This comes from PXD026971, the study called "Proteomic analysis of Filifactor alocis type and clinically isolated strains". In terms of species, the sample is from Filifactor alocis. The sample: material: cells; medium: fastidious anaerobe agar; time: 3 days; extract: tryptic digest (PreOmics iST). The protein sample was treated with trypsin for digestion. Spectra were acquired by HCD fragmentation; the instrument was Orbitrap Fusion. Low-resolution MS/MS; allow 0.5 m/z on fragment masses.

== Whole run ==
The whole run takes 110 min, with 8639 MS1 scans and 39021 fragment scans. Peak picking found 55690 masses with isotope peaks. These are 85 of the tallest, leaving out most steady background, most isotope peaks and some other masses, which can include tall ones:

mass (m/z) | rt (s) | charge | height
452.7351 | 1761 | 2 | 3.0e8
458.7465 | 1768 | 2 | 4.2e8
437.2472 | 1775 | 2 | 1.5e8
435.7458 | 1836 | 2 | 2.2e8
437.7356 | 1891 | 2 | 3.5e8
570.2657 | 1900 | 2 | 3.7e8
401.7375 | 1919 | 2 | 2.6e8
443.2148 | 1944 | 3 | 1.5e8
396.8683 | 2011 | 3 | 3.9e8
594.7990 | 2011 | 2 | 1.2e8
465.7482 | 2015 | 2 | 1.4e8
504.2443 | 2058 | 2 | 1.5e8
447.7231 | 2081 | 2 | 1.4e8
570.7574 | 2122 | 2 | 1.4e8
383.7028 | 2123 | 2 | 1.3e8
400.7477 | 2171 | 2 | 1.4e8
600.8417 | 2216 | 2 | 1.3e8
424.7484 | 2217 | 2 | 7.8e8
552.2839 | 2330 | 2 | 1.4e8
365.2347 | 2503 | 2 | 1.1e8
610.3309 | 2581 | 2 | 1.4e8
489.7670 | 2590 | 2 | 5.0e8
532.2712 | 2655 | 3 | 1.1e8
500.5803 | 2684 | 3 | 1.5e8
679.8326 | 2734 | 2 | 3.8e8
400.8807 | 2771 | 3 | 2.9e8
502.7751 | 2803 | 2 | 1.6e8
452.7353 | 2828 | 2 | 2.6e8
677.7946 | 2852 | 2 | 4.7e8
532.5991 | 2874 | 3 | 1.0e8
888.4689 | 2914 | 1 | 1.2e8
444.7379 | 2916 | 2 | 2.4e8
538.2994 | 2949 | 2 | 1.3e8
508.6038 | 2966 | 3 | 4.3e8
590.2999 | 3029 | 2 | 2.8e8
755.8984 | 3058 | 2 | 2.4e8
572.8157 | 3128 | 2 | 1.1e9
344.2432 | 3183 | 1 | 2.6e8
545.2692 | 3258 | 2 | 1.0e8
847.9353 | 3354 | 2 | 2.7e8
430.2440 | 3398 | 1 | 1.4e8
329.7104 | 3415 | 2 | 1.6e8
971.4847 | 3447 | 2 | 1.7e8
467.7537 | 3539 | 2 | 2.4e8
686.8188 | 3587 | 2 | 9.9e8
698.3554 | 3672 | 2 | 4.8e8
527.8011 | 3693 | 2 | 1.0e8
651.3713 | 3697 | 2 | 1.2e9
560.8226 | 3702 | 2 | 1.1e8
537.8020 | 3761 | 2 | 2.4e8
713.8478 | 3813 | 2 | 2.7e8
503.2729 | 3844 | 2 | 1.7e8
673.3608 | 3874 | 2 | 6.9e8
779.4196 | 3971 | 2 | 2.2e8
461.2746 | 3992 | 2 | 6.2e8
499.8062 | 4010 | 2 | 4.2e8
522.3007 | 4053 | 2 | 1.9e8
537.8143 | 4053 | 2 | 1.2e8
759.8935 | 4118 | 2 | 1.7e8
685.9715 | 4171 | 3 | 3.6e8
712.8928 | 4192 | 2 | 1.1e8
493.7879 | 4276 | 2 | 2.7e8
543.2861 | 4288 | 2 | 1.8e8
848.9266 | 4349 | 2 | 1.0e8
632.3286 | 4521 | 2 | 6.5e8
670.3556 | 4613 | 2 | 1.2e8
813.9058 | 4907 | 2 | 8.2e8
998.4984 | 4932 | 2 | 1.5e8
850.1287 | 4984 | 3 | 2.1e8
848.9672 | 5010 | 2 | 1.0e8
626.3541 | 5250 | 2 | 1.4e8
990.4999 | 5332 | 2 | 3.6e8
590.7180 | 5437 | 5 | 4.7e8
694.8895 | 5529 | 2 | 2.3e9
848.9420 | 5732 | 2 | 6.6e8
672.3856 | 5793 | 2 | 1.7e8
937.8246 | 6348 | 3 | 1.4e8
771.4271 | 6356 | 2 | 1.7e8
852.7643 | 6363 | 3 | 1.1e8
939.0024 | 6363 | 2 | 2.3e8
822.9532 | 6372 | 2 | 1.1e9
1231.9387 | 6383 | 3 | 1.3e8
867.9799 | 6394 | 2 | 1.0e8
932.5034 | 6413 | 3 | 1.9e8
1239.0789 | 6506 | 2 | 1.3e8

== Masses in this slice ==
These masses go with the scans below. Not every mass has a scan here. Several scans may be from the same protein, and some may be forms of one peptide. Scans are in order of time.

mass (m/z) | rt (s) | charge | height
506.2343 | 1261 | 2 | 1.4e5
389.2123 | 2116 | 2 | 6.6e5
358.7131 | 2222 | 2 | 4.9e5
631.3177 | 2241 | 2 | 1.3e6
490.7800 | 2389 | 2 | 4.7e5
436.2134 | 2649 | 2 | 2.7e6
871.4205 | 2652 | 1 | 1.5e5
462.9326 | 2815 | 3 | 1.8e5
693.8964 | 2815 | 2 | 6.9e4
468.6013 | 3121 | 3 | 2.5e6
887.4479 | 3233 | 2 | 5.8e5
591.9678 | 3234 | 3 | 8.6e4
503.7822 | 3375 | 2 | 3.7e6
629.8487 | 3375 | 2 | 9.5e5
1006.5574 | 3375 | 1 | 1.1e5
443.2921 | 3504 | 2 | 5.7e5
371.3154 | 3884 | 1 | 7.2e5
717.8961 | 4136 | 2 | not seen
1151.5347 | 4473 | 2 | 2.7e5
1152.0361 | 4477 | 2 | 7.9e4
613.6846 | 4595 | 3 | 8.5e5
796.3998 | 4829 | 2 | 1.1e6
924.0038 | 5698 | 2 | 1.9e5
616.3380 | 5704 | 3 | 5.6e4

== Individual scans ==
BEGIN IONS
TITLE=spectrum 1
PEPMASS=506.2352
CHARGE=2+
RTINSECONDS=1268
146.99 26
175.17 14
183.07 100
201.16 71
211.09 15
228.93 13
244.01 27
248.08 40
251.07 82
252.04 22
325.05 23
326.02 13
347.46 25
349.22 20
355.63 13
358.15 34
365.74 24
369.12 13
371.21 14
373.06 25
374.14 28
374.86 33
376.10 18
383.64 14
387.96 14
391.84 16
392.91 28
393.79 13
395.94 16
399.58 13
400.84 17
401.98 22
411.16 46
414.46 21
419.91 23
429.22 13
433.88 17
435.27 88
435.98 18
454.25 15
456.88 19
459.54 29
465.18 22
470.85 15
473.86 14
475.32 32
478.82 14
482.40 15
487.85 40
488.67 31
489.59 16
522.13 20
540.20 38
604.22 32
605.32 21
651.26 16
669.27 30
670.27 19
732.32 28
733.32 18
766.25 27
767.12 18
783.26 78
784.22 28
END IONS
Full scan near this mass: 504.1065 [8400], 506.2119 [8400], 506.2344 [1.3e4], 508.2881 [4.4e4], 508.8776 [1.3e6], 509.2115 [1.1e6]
Interpreted peaks: 146.99 y1+ | 248.08 y2+ | 411.16 y3+ | 540.20 y4+ | 669.27 y5+ | 783.26 y6+ | 228.93 b2+ | 651.26 y5-H2O+ | 766.25 y6-NH3+ | 211.09 b2-H2O+ | 325.05 b3-H2O+ | 201.16 a2+ | 784.22 y6+ isotope
First choice: EVNEEYTK
Confidence in the match: near certain
Protein: Aminotransferase (HMPREF0389_00493, D6GSD5)

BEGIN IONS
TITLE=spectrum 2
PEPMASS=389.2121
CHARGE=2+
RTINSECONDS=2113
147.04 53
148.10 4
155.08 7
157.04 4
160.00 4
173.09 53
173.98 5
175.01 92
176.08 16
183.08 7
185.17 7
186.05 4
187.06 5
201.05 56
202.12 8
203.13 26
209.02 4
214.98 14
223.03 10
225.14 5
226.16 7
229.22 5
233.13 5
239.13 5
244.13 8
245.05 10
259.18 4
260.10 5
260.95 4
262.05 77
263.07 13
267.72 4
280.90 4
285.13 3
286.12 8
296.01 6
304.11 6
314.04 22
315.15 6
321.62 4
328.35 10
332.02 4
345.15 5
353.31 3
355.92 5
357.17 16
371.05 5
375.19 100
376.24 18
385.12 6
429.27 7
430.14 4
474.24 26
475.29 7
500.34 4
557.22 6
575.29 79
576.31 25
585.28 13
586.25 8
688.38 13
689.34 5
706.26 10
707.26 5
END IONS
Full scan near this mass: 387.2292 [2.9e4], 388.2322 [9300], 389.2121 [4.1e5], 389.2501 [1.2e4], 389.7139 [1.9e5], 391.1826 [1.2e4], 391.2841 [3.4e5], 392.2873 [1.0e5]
Interpreted peaks: 147.04 y1+ | 262.05 y2+ | 375.19 y3+ | 474.24 y4+ | 575.29 y5+ | 706.26 y6+ | 203.13 b2+ | 304.11 b3+ | 244.13 y2-H2O+ | 245.05 y2-NH3+ | 357.17 y3-H2O+ | 688.38 y6-H2O+ | 286.12 b3-H2O+ | 385.12 b4-H2O+ | 175.01 a2+ | 376.24 y3+ isotope | 475.29 y4+ isotope | 576.31 y5+ isotope | 707.26 y6+ isotope
First choice: AMTVLDK
Confidence in the match: near certain
Protein: Aminotransferase (HMPREF0389_00493, D6GSD5)

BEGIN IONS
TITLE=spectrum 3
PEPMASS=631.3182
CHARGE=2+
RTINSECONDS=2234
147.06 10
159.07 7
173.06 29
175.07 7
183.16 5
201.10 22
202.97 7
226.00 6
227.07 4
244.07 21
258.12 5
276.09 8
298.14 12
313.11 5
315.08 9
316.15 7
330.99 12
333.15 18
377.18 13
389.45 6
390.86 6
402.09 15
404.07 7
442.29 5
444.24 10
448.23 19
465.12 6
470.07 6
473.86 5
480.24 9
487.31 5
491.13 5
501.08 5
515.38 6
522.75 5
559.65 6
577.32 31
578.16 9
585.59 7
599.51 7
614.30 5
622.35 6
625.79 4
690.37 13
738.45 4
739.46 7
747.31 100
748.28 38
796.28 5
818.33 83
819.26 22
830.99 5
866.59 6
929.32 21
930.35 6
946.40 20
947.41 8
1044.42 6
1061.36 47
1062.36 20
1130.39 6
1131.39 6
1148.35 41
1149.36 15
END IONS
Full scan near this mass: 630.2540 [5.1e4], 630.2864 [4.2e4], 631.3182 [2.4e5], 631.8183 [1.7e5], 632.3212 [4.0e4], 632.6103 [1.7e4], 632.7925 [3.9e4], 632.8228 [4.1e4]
Interpreted peaks: 147.06 y1+ | 276.09 y2+ | 377.18 y3+ | 448.23 y4+ | 577.32 y5+ | 690.37 y6+ | 747.31 y7+ | 818.33 y8+ | 946.40 y9+ | 473.86 y9++ | 1061.36 y10+ | 1148.35 y11+ | 201.10 b2+ | 316.15 b3+ | 444.24 b4+ | 258.12 y2-H2O+ | 929.32 y9-NH3+ | 1044.42 y10-NH3+ | 1131.39 y11-NH3+ | 183.16 b2-H2O+ | 298.14 b3-H2O+ | 796.28 b8-H2O+ | 173.06 a2+ | 487.31 a5+ | 622.35 prec-H2O++ | 578.16 y5+ isotope | 748.28 y7+ isotope | 819.26 y8+ isotope | 930.35 y9-NH3+ isotope | 947.41 y9+ isotope | 1062.36 y10+ isotope | 1149.36 y11+ isotope
First choice: LSDQAGLEATEK
Confidence in the match: near certain
Protein: Lipoprotein (HMPREF0389_01457, D6GTL9)

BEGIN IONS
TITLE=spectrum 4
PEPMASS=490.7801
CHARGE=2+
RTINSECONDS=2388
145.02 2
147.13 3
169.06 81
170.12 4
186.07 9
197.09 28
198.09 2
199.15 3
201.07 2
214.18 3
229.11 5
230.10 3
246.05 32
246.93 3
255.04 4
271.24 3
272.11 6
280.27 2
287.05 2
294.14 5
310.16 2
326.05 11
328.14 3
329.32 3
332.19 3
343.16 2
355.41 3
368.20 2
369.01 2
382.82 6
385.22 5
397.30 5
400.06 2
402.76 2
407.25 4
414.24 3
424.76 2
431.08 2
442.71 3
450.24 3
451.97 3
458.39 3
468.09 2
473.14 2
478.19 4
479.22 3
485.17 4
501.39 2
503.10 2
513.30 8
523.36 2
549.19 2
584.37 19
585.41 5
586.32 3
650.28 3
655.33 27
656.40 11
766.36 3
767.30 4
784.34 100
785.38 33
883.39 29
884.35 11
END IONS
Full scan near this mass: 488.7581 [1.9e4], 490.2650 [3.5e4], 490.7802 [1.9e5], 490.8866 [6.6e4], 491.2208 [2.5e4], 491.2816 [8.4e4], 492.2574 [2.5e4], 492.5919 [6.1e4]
Interpreted peaks: 272.11 y2+ | 385.22 y3+ | 513.30 y4+ | 584.37 y5+ | 655.33 y6+ | 784.34 y7+ | 883.39 y8+ | 197.09 b2+ | 326.05 b3+ | 397.30 b4+ | 368.20 y3-NH3+ | 766.36 y7-H2O+ | 450.24 b5-H2O+ | 169.06 a2+ | 585.41 y5+ isotope | 656.40 y6+ isotope | 785.38 y7+ isotope | 884.35 y8+ isotope
First choice: PVEAAQLPR
Confidence in the match: near certain
Protein: Lipoprotein (HMPREF0389_01457, D6GTL9)

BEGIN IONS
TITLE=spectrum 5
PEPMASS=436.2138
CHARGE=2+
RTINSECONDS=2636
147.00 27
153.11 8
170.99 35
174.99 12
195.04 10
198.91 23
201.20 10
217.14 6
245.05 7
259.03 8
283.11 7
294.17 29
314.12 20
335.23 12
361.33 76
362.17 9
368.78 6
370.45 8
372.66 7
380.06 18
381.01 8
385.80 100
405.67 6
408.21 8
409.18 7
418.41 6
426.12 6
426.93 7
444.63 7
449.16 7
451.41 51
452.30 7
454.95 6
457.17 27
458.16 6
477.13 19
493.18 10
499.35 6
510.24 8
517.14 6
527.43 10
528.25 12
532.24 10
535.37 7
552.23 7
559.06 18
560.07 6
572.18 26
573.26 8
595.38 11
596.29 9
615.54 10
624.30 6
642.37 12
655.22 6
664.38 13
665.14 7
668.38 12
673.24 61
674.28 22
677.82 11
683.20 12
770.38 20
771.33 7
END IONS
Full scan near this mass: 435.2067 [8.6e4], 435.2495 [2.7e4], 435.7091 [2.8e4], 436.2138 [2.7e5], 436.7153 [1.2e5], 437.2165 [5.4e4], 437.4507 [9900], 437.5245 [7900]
Interpreted peaks: 147.00 y1+ | 294.17 y2+ | 457.17 y3+ | 572.18 y4+ | 673.24 y5+ | 770.38 y6+ | 385.80 y6++ | 198.91 b2+ | 655.22 y5-H2O+ | 170.99 a2+ | 458.16 y3+ isotope | 573.26 y4+ isotope | 674.28 y5+ isotope | 771.33 y6+ isotope
First choice: TPTDYFK
Confidence in the match: near certain
Protein: Aminotransferase (HMPREF0389_00493, D6GSD5)

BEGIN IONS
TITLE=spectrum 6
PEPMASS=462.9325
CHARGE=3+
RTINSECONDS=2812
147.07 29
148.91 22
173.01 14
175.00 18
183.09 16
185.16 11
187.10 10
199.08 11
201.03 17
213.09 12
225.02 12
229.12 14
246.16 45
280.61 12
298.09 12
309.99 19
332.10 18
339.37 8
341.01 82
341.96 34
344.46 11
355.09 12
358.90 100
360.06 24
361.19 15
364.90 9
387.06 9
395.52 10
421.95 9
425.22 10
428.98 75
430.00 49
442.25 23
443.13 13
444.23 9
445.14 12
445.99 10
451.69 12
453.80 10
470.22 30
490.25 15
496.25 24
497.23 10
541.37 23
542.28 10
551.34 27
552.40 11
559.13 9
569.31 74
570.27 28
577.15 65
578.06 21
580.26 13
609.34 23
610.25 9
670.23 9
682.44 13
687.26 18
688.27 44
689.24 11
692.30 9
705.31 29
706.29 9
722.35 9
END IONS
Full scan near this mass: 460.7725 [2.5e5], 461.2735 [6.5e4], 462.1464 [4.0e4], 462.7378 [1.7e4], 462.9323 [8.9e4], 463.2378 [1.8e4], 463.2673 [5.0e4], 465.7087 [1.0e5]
Interpreted peaks: 147.07 y1+ | 246.16 y2+ | 361.19 y3+ | 490.25 y4+ | 577.15 y5+ | 705.31 y6+ | 470.22 b4+ | 569.31 b5+ | 682.44 b6+ | 229.12 y2-NH3+ | 551.34 b5-H2O+ | 552.40 b5-H2O+ isotope | 570.27 b5+ isotope | 578.06 y5+ isotope | 706.29 y6+ isotope
First choice: KLVEVLQSEDVK
Confidence in the match: near certain
Protein: Lipoprotein (HMPREF0389_01457, D6GTL9)

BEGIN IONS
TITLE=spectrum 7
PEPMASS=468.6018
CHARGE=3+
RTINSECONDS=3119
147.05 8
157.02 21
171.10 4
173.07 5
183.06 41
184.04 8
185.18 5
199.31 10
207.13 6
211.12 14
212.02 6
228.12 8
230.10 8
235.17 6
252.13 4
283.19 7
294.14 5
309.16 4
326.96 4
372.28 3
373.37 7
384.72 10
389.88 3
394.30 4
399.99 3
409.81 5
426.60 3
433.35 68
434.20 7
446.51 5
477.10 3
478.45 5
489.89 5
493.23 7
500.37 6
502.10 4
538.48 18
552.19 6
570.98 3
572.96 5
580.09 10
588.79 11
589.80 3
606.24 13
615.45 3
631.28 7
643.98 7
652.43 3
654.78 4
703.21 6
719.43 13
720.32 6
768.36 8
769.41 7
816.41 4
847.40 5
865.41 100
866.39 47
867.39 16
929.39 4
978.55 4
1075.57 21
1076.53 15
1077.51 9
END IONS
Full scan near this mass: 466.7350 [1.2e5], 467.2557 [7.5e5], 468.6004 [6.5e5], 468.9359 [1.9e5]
Interpreted peaks: 147.05 y1+ | 373.37 y3+ | 631.28 y5+ | 768.36 y6+ | 384.72 y6++ | 865.41 y7+ | 433.35 y7++ | 978.55 y8+ | 489.89 y8++ | 1075.57 y9+ | 538.48 y9++ | 588.79 y10++ | 157.02 b2+ | 228.12 b3+ | 847.40 y7-H2O+ | 580.09 y10-H2O++ or y10-NH3++ | 866.39 y7+ isotope | 1076.53 y9+ isotope
First choice: VGATPIPHEELLK
Confidence in the match: near certain
Protein: Lipoprotein (HMPREF0389_01457, D6GTL9)

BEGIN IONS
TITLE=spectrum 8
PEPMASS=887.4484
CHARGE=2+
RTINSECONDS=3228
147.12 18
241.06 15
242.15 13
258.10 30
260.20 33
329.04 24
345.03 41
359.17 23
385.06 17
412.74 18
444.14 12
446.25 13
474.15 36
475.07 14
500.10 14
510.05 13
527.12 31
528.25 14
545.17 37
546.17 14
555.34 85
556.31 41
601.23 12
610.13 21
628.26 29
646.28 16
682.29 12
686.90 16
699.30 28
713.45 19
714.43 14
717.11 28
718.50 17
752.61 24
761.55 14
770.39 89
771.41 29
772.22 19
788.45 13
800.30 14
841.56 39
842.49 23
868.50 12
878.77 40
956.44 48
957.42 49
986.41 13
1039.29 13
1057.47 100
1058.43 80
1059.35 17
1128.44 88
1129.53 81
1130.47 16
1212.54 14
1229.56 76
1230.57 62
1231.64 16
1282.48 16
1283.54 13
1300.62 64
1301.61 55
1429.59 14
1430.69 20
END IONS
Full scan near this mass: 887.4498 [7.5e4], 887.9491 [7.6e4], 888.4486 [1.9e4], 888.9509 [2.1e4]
Interpreted peaks: 147.12 y1+ | 260.20 y2+ | 359.17 y3+ | 555.34 y5+ | 713.45 y7+ | 770.39 y8+ | 841.56 y9+ | 956.44 y10+ | 1057.47 y11+ | 1128.44 y12+ | 1229.56 y13+ | 1300.62 y14+ | 1429.59 y15+ | 345.03 b3+ | 474.15 b4+ | 545.17 b5+ | 646.28 b6+ | 717.11 b7+ | 1212.54 y13-NH3+ | 527.12 b5-H2O+ | 628.26 b6-H2O+ | 699.30 b7-H2O+ | 800.30 b8-H2O+ | 986.41 b10-H2O+ | 878.77 prec-H2O++ | 475.07 b4+ isotope | 528.25 b5-H2O+ isotope | 546.17 b5+ isotope | 556.31 y5+ isotope | 771.41 y8+ isotope | 842.49 y9+ isotope | 1058.43 y11+ isotope | 1230.57 y13+ isotope | 1301.61 y14+ isotope
First choice: TDQEATATDAGGTPVVLK
Confidence in the match: near certain
Protein: Lipoprotein (HMPREF0389_01457, D6GTL9)

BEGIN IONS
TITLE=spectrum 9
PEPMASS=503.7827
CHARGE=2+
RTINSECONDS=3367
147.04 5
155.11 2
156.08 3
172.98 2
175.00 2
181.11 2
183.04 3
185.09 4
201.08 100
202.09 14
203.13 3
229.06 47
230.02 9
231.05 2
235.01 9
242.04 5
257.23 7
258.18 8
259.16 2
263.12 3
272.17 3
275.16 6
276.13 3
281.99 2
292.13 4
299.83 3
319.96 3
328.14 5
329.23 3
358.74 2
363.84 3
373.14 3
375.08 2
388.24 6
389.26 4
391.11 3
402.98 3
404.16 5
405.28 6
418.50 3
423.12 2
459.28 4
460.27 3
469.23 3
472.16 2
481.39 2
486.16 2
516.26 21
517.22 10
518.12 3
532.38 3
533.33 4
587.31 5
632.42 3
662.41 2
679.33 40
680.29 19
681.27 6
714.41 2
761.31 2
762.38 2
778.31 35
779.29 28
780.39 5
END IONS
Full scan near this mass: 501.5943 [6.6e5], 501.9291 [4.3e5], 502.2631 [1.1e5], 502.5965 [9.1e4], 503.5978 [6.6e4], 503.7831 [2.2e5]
Interpreted peaks: 147.04 y1+ | 275.16 y2+ | 388.24 y3+ | 459.28 y4+ | 516.26 y5+ | 679.33 y6+ | 778.31 y7+ | 229.06 b2+ | 328.14 b3+ | 201.08 a2+ | 517.22 y5+ isotope | 680.29 y6+ isotope
First choice: DIVYGALQK
Confidence in the match: near certain
Protein: Aminotransferase (HMPREF0389_00493, D6GSD5)

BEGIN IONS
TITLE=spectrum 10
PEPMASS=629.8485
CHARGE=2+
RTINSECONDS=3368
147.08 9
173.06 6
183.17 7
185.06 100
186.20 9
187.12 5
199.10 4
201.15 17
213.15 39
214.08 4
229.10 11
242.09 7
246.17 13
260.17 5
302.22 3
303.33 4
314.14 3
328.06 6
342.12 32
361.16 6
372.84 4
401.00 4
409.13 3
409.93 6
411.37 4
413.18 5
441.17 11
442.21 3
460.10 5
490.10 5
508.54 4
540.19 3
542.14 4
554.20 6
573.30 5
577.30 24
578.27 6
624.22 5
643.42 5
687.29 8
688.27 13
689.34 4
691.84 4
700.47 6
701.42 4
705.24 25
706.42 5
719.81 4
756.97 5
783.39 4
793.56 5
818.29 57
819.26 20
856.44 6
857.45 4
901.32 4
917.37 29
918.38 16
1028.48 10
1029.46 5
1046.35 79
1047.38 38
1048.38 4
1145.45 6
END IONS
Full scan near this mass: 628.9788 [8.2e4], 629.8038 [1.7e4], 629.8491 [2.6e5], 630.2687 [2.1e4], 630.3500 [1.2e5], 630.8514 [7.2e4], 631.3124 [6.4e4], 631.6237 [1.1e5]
Compared with scan 6, this peptide measures about 128.09 Da lighter. Shared peaks include that scan's y1+, y2+, y3+, y4+, y5+ and y6+. Shifted by that mass: that scan's b4+ to 342.12 (b3+ here), b5+ to 441.17 (b4+ here), b6+ to 554.20 (b5+ here).
Interpreted peaks: 147.08 y1+ | 246.17 y2+ | 361.16 y3+ | 490.10 y4+ | 577.30 y5+ | 705.24 y6+ | 818.29 y7+ | 917.37 y8+ | 1046.35 y9+ | 1145.45 y10+ | 573.30 y10++ | 213.15 b2+ | 342.12 b3+ | 441.17 b4+ | 554.20 b5+ | 229.10 y2-NH3+ | 687.29 y6-H2O+ | 688.27 y6-NH3+ | 1028.48 y9-H2O+ | 185.06 a2+ | 314.14 a3+ | 413.18 a4+ | 442.21 b4+ isotope | 578.27 y5+ isotope | 689.34 y6-NH3+ isotope | 706.42 y6+ isotope | 819.26 y7+ isotope | 918.38 y8+ isotope | 1047.38 y9+ isotope
First choice: LVEVLQSEDVK
Confidence in the match: near certain
Protein: Lipoprotein (HMPREF0389_01457, D6GTL9)

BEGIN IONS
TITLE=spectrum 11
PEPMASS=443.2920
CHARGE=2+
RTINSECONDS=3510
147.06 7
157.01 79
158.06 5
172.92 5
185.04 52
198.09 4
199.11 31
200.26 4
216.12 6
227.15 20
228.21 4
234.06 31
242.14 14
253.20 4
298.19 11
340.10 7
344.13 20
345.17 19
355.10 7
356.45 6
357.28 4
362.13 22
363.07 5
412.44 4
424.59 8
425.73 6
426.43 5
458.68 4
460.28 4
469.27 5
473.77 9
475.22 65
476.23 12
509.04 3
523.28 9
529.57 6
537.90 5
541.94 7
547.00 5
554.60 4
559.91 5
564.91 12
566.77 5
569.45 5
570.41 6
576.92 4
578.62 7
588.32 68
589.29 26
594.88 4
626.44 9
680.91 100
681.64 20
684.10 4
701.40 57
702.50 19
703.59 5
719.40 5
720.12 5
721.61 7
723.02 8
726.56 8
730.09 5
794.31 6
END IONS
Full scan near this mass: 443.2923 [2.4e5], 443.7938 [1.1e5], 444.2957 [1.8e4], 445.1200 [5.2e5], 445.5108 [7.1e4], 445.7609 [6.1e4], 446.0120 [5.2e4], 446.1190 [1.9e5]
Interpreted peaks: 147.06 y1+ | 234.06 y2+ | 362.13 y3+ | 475.22 y4+ | 588.32 y5+ | 701.40 y6+ | 185.04 b2+ | 298.19 b3+ | 216.12 y2-H2O+ | 344.13 y3-H2O+ | 157.01 a2+ | 363.07 y3+ isotope | 476.23 y4+ isotope | 589.29 y5+ isotope | 702.50 y6+ isotope
First choice: ALILLQSK
Confidence in the match: near certain
Protein: Lipoprotein (HMPREF0389_01457, D6GTL9)

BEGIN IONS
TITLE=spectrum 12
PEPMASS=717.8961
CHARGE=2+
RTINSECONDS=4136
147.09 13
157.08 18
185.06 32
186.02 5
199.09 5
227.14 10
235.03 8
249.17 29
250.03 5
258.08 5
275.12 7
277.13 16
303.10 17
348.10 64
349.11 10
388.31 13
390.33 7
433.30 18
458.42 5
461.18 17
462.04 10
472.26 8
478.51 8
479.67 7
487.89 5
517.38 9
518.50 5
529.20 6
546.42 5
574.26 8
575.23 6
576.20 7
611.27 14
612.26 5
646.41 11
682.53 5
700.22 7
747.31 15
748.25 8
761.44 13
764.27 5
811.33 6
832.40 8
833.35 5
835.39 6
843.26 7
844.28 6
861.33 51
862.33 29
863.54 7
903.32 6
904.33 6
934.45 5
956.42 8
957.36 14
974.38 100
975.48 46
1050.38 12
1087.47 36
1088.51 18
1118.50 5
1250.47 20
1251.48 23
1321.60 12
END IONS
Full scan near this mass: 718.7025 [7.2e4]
Interpreted peaks: 147.09 y1+ | 275.12 y2+ | 388.31 y3+ | 517.38 y4+ | 646.41 y5+ | 747.31 y6+ | 861.33 y7+ | 974.38 y8+ | 487.89 y8++ | 1087.47 y9+ | 1250.47 y10+ | 1321.60 y11+ | 185.06 b2+ | 348.10 b3+ | 461.18 b4+ | 574.26 b5+ | 258.08 y2-NH3+ | 843.26 y7-H2O+ | 956.42 y8-H2O+ | 957.36 y8-NH3+ | 157.08 a2+ | 433.30 a4+ | 546.42 a5+ | 748.25 y6+ isotope | 862.33 y7+ isotope | 975.48 y8+ isotope | 1088.51 y9+ isotope
First choice: IAYILNTEELQK
Confidence in the match: near certain
Protein: Aminotransferase (HMPREF0389_00493, D6GSD5)

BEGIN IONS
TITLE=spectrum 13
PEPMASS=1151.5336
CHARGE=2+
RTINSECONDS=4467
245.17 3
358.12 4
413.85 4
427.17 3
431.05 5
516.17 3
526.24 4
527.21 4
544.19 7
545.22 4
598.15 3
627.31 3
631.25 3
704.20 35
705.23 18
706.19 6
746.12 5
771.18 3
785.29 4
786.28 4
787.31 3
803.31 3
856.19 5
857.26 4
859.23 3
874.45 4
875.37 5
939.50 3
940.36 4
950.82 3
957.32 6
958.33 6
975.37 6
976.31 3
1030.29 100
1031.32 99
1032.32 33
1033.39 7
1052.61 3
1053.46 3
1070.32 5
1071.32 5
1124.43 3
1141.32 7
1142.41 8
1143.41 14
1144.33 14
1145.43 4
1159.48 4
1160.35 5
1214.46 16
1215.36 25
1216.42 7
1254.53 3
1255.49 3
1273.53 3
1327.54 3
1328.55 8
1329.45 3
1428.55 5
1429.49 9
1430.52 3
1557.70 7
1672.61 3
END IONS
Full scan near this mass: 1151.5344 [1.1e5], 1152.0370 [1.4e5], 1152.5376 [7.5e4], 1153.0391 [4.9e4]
Interpreted peaks: 704.20 y6+ | 1030.29 y9+ | 1143.41 y10+ | 1214.46 y11+ | 1327.54 y12+ | 1428.55 y13+ | 431.05 b4+ | 544.19 b5+ | 631.25 b6+ | 746.12 b7+ | 803.31 b8+ | 975.37 b10+ | 1159.48 b12+ | 526.24 b5-H2O+ | 785.29 b8-H2O+ | 856.19 b9-H2O+ | 957.32 b10-H2O+ | 1070.32 b11-H2O+ | 1254.53 b13-H2O+ | 516.17 a5+ | 1142.41 prec-H2O++ | 705.23 y6+ isotope | 976.31 b10+ isotope | 1255.49 b13-H2O+ isotope
First choice: SVDELSDGATIAIPNDPTNC(+57.02)GR
Confidence in the match: near certain
Protein: Lipoprotein (HMPREF0389_01457, D6GTL9)

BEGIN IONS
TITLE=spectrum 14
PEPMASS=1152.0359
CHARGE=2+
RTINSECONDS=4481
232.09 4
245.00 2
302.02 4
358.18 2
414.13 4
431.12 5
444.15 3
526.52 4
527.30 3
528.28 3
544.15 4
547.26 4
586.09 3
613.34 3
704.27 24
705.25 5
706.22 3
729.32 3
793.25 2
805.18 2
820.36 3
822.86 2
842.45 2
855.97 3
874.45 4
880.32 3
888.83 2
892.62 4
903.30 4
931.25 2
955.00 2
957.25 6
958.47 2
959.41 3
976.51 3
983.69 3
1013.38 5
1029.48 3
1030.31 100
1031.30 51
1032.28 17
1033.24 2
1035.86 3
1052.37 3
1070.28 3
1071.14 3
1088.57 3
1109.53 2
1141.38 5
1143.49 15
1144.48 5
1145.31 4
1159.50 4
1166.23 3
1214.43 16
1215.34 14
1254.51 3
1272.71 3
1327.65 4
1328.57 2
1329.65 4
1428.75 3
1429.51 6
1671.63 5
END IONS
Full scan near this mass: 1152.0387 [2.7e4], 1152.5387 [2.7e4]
Interpreted peaks: 232.09 y2+ | 704.27 y6+ | 1030.31 y9+ | 1143.49 y10+ | 1214.43 y11+ | 1327.65 y12+ | 1428.75 y13+ | 1671.63 y16+ | 302.02 b3+ | 431.12 b4+ | 544.15 b5+ | 874.45 b9+ | 1088.57 b11+ | 1159.50 b12+ | 1272.71 b13+ | 1013.38 y9-NH3+ | 613.34 b6-H2O+ | 957.25 b10-H2O+ | 1141.38 b12-H2O+ | 1254.51 b13-H2O+ | 705.25 y6+ isotope | 1031.30 y9+ isotope | 1144.48 y10+ isotope | 1215.34 y11+ isotope | 1328.57 y12+ isotope
First choice: SVDELSDGATIAIPNDPTNC(+57.02)GR isolated at M+1
Confidence in the match: near certain
Protein: Lipoprotein (HMPREF0389_01457, D6GTL9)

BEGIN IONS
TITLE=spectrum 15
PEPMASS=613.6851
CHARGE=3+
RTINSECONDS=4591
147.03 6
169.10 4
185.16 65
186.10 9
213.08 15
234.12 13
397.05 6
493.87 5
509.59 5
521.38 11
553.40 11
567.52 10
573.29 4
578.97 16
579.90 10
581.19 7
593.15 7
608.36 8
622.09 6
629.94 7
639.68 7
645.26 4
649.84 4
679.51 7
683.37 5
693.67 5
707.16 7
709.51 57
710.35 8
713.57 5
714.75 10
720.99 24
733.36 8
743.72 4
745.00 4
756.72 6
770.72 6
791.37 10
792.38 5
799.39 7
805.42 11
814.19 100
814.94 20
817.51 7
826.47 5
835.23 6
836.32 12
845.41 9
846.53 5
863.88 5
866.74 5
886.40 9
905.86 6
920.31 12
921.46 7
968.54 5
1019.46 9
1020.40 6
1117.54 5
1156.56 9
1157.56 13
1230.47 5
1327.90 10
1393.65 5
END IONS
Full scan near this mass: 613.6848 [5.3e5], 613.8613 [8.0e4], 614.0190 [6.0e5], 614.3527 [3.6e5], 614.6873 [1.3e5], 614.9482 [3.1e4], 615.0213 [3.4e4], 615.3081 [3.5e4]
Interpreted peaks: 147.03 y1+ | 234.12 y2+ | 397.05 y3+ | 581.19 y5+ | 791.37 y7+ | 920.31 y8+ | 1019.46 y9+ | 1156.56 y10+ | 578.97 y10++ | 720.99 y13++ | 814.19 y15++ | 863.88 y16++ | 213.08 b2+ | 683.37 b7+ | 573.29 b11++ | 629.94 b12++ | 185.16 a2+ | 805.42 y15-NH3++ or y15-H2O++ | 792.38 y7+ isotope | 921.46 y8+ isotope | 1020.40 y9+ isotope
First choice: LVSVGNIHVEPLALYSK
Confidence in the match: near certain
Protein: Lipoprotein (HMPREF0389_01457, D6GTL9)

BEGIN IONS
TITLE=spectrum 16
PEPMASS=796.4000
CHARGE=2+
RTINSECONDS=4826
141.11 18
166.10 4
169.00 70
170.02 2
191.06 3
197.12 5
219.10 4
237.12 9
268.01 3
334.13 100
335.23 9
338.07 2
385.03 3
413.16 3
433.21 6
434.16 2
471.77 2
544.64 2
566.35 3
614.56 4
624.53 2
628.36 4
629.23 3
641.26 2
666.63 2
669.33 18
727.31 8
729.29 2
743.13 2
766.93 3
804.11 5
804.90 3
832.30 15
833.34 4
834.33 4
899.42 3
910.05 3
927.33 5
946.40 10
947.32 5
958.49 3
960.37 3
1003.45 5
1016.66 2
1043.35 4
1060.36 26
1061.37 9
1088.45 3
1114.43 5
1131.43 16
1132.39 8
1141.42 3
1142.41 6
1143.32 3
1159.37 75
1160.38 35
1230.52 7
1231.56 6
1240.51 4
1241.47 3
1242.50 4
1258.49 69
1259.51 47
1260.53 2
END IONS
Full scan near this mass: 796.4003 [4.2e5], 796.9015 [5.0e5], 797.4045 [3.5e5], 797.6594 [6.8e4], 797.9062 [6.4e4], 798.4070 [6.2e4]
Interpreted peaks: 166.10 y1+ | 237.12 y2+ | 334.13 y3+ | 433.21 y4+ | 669.33 b6+ | 832.30 b7+ | 946.40 b8+ | 1003.45 b9+ | 1159.37 b11+ | 1258.49 b12+ | 1242.50 y12-H2O+ | 1141.42 b11-H2O+ | 1142.41 b11-NH3+ | 1240.51 b12-H2O+ | 191.06 a2+ | 641.26 a6+ | 1131.43 a11+ | 1060.36 b10+ or y10+ | 434.16 y4+ isotope | 833.34 b7+ isotope | 947.32 b8+ isotope | 1143.32 b11-NH3+ isotope | 1160.38 b11+ isotope | 1259.51 b12+ isotope
First choice: AFIAEHYNGGVVPAF
Confidence in the match: near certain
Protein: Lipoprotein (HMPREF0389_01457, D6GTL9)

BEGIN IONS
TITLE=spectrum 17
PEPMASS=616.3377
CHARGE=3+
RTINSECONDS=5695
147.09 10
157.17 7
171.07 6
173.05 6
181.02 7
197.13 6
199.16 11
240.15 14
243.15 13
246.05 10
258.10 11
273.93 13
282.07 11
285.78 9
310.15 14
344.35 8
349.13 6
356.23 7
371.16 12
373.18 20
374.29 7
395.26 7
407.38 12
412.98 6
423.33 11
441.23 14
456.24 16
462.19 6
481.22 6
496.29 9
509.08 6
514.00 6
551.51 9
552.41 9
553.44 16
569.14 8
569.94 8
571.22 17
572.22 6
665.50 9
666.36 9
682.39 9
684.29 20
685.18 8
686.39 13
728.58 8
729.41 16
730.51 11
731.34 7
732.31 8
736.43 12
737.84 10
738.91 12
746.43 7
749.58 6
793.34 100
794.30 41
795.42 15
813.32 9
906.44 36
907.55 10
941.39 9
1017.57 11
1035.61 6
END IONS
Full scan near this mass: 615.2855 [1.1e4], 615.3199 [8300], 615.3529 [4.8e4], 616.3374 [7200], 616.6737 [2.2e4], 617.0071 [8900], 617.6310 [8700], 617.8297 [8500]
Interpreted peaks: 147.09 y1+ | 310.15 y2+ | 423.33 y3+ | 736.43 y6+ | 793.34 y7+ | 906.44 y8+ | 737.84 y13++ | 273.93 b2+ | 373.18 b3+ | 571.22 b5+ | 684.29 b6+ | 813.32 b7+ | 941.39 b8+ | 462.19 b8-H2O++ | 246.05 a2+ | 374.29 b3+ isotope | 572.22 b5+ isotope | 685.18 b6+ isotope | 794.30 y7+ isotope | 907.55 y8+ isotope
First choice: LC(+57.02)VPTIEQIGAIELYK
Confidence in the match: near certain
Protein: Aminotransferase (HMPREF0389_00493, D6GSD5)

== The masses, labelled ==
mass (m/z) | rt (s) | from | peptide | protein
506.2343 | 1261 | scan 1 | EVNEEYTK | Aminotransferase (D6GSD5)
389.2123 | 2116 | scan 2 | AMTVLDK | Aminotransferase (D6GSD5)
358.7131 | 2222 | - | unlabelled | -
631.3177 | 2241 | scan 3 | LSDQAGLEATEK | Lipoprotein (D6GTL9)
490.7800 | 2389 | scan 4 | PVEAAQLPR | Lipoprotein (D6GTL9)
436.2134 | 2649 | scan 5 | TPTDYFK | Aminotransferase (D6GSD5)
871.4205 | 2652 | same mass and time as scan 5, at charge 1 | TPTDYFK | Aminotransferase (D6GSD5)
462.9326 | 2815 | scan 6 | KLVEVLQSEDVK | Lipoprotein (D6GTL9)
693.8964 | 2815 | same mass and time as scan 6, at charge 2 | KLVEVLQSEDVK | Lipoprotein (D6GTL9)
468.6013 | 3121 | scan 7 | VGATPIPHEELLK | Lipoprotein (D6GTL9)
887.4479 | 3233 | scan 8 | TDQEATATDAGGTPVVLK | Lipoprotein (D6GTL9)
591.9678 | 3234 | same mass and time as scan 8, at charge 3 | TDQEATATDAGGTPVVLK | Lipoprotein (D6GTL9)
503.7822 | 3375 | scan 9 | DIVYGALQK | Aminotransferase (D6GSD5)
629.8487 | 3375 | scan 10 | LVEVLQSEDVK | Lipoprotein (D6GTL9)
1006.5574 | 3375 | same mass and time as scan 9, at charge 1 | DIVYGALQK | Aminotransferase (D6GSD5)
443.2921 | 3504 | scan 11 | ALILLQSK | Lipoprotein (D6GTL9)
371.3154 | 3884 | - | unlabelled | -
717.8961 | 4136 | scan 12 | IAYILNTEELQK | Aminotransferase (D6GSD5)
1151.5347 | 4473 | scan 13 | SVDELSDGATIAIPNDPTNC(+57.02)GR | Lipoprotein (D6GTL9)
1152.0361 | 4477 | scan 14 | SVDELSDGATIAIPNDPTNC(+57.02)GR isolated at M+1 | Lipoprotein (D6GTL9)
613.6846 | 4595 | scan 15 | LVSVGNIHVEPLALYSK | Lipoprotein (D6GTL9)
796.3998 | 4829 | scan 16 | AFIAEHYNGGVVPAF | Lipoprotein (D6GTL9)
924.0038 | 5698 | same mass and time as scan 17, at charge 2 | LC(+57.02)VPTIEQIGAIELYK | Aminotransferase (D6GSD5)
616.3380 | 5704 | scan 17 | LC(+57.02)VPTIEQIGAIELYK | Aminotransferase (D6GSD5)

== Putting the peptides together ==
- Scans 1, 2, 5, 9, 12 and 17: 6 peptides of Aminotransferase (HMPREF0389_00493, D6GSD5). These scans cover residues 266-296, 299-307 and 370-388 of its 397 residues.
- Scans 3, 4, 6, 7, 8, 10, 11, 13, 14, 15 and 16: 10 peptides of Lipoprotein (HMPREF0389_01457, D6GTL9). These scans cover residues 25-55, 110-126, 130-159, 164-175, 188-196 and 259-285 of its 285 residues.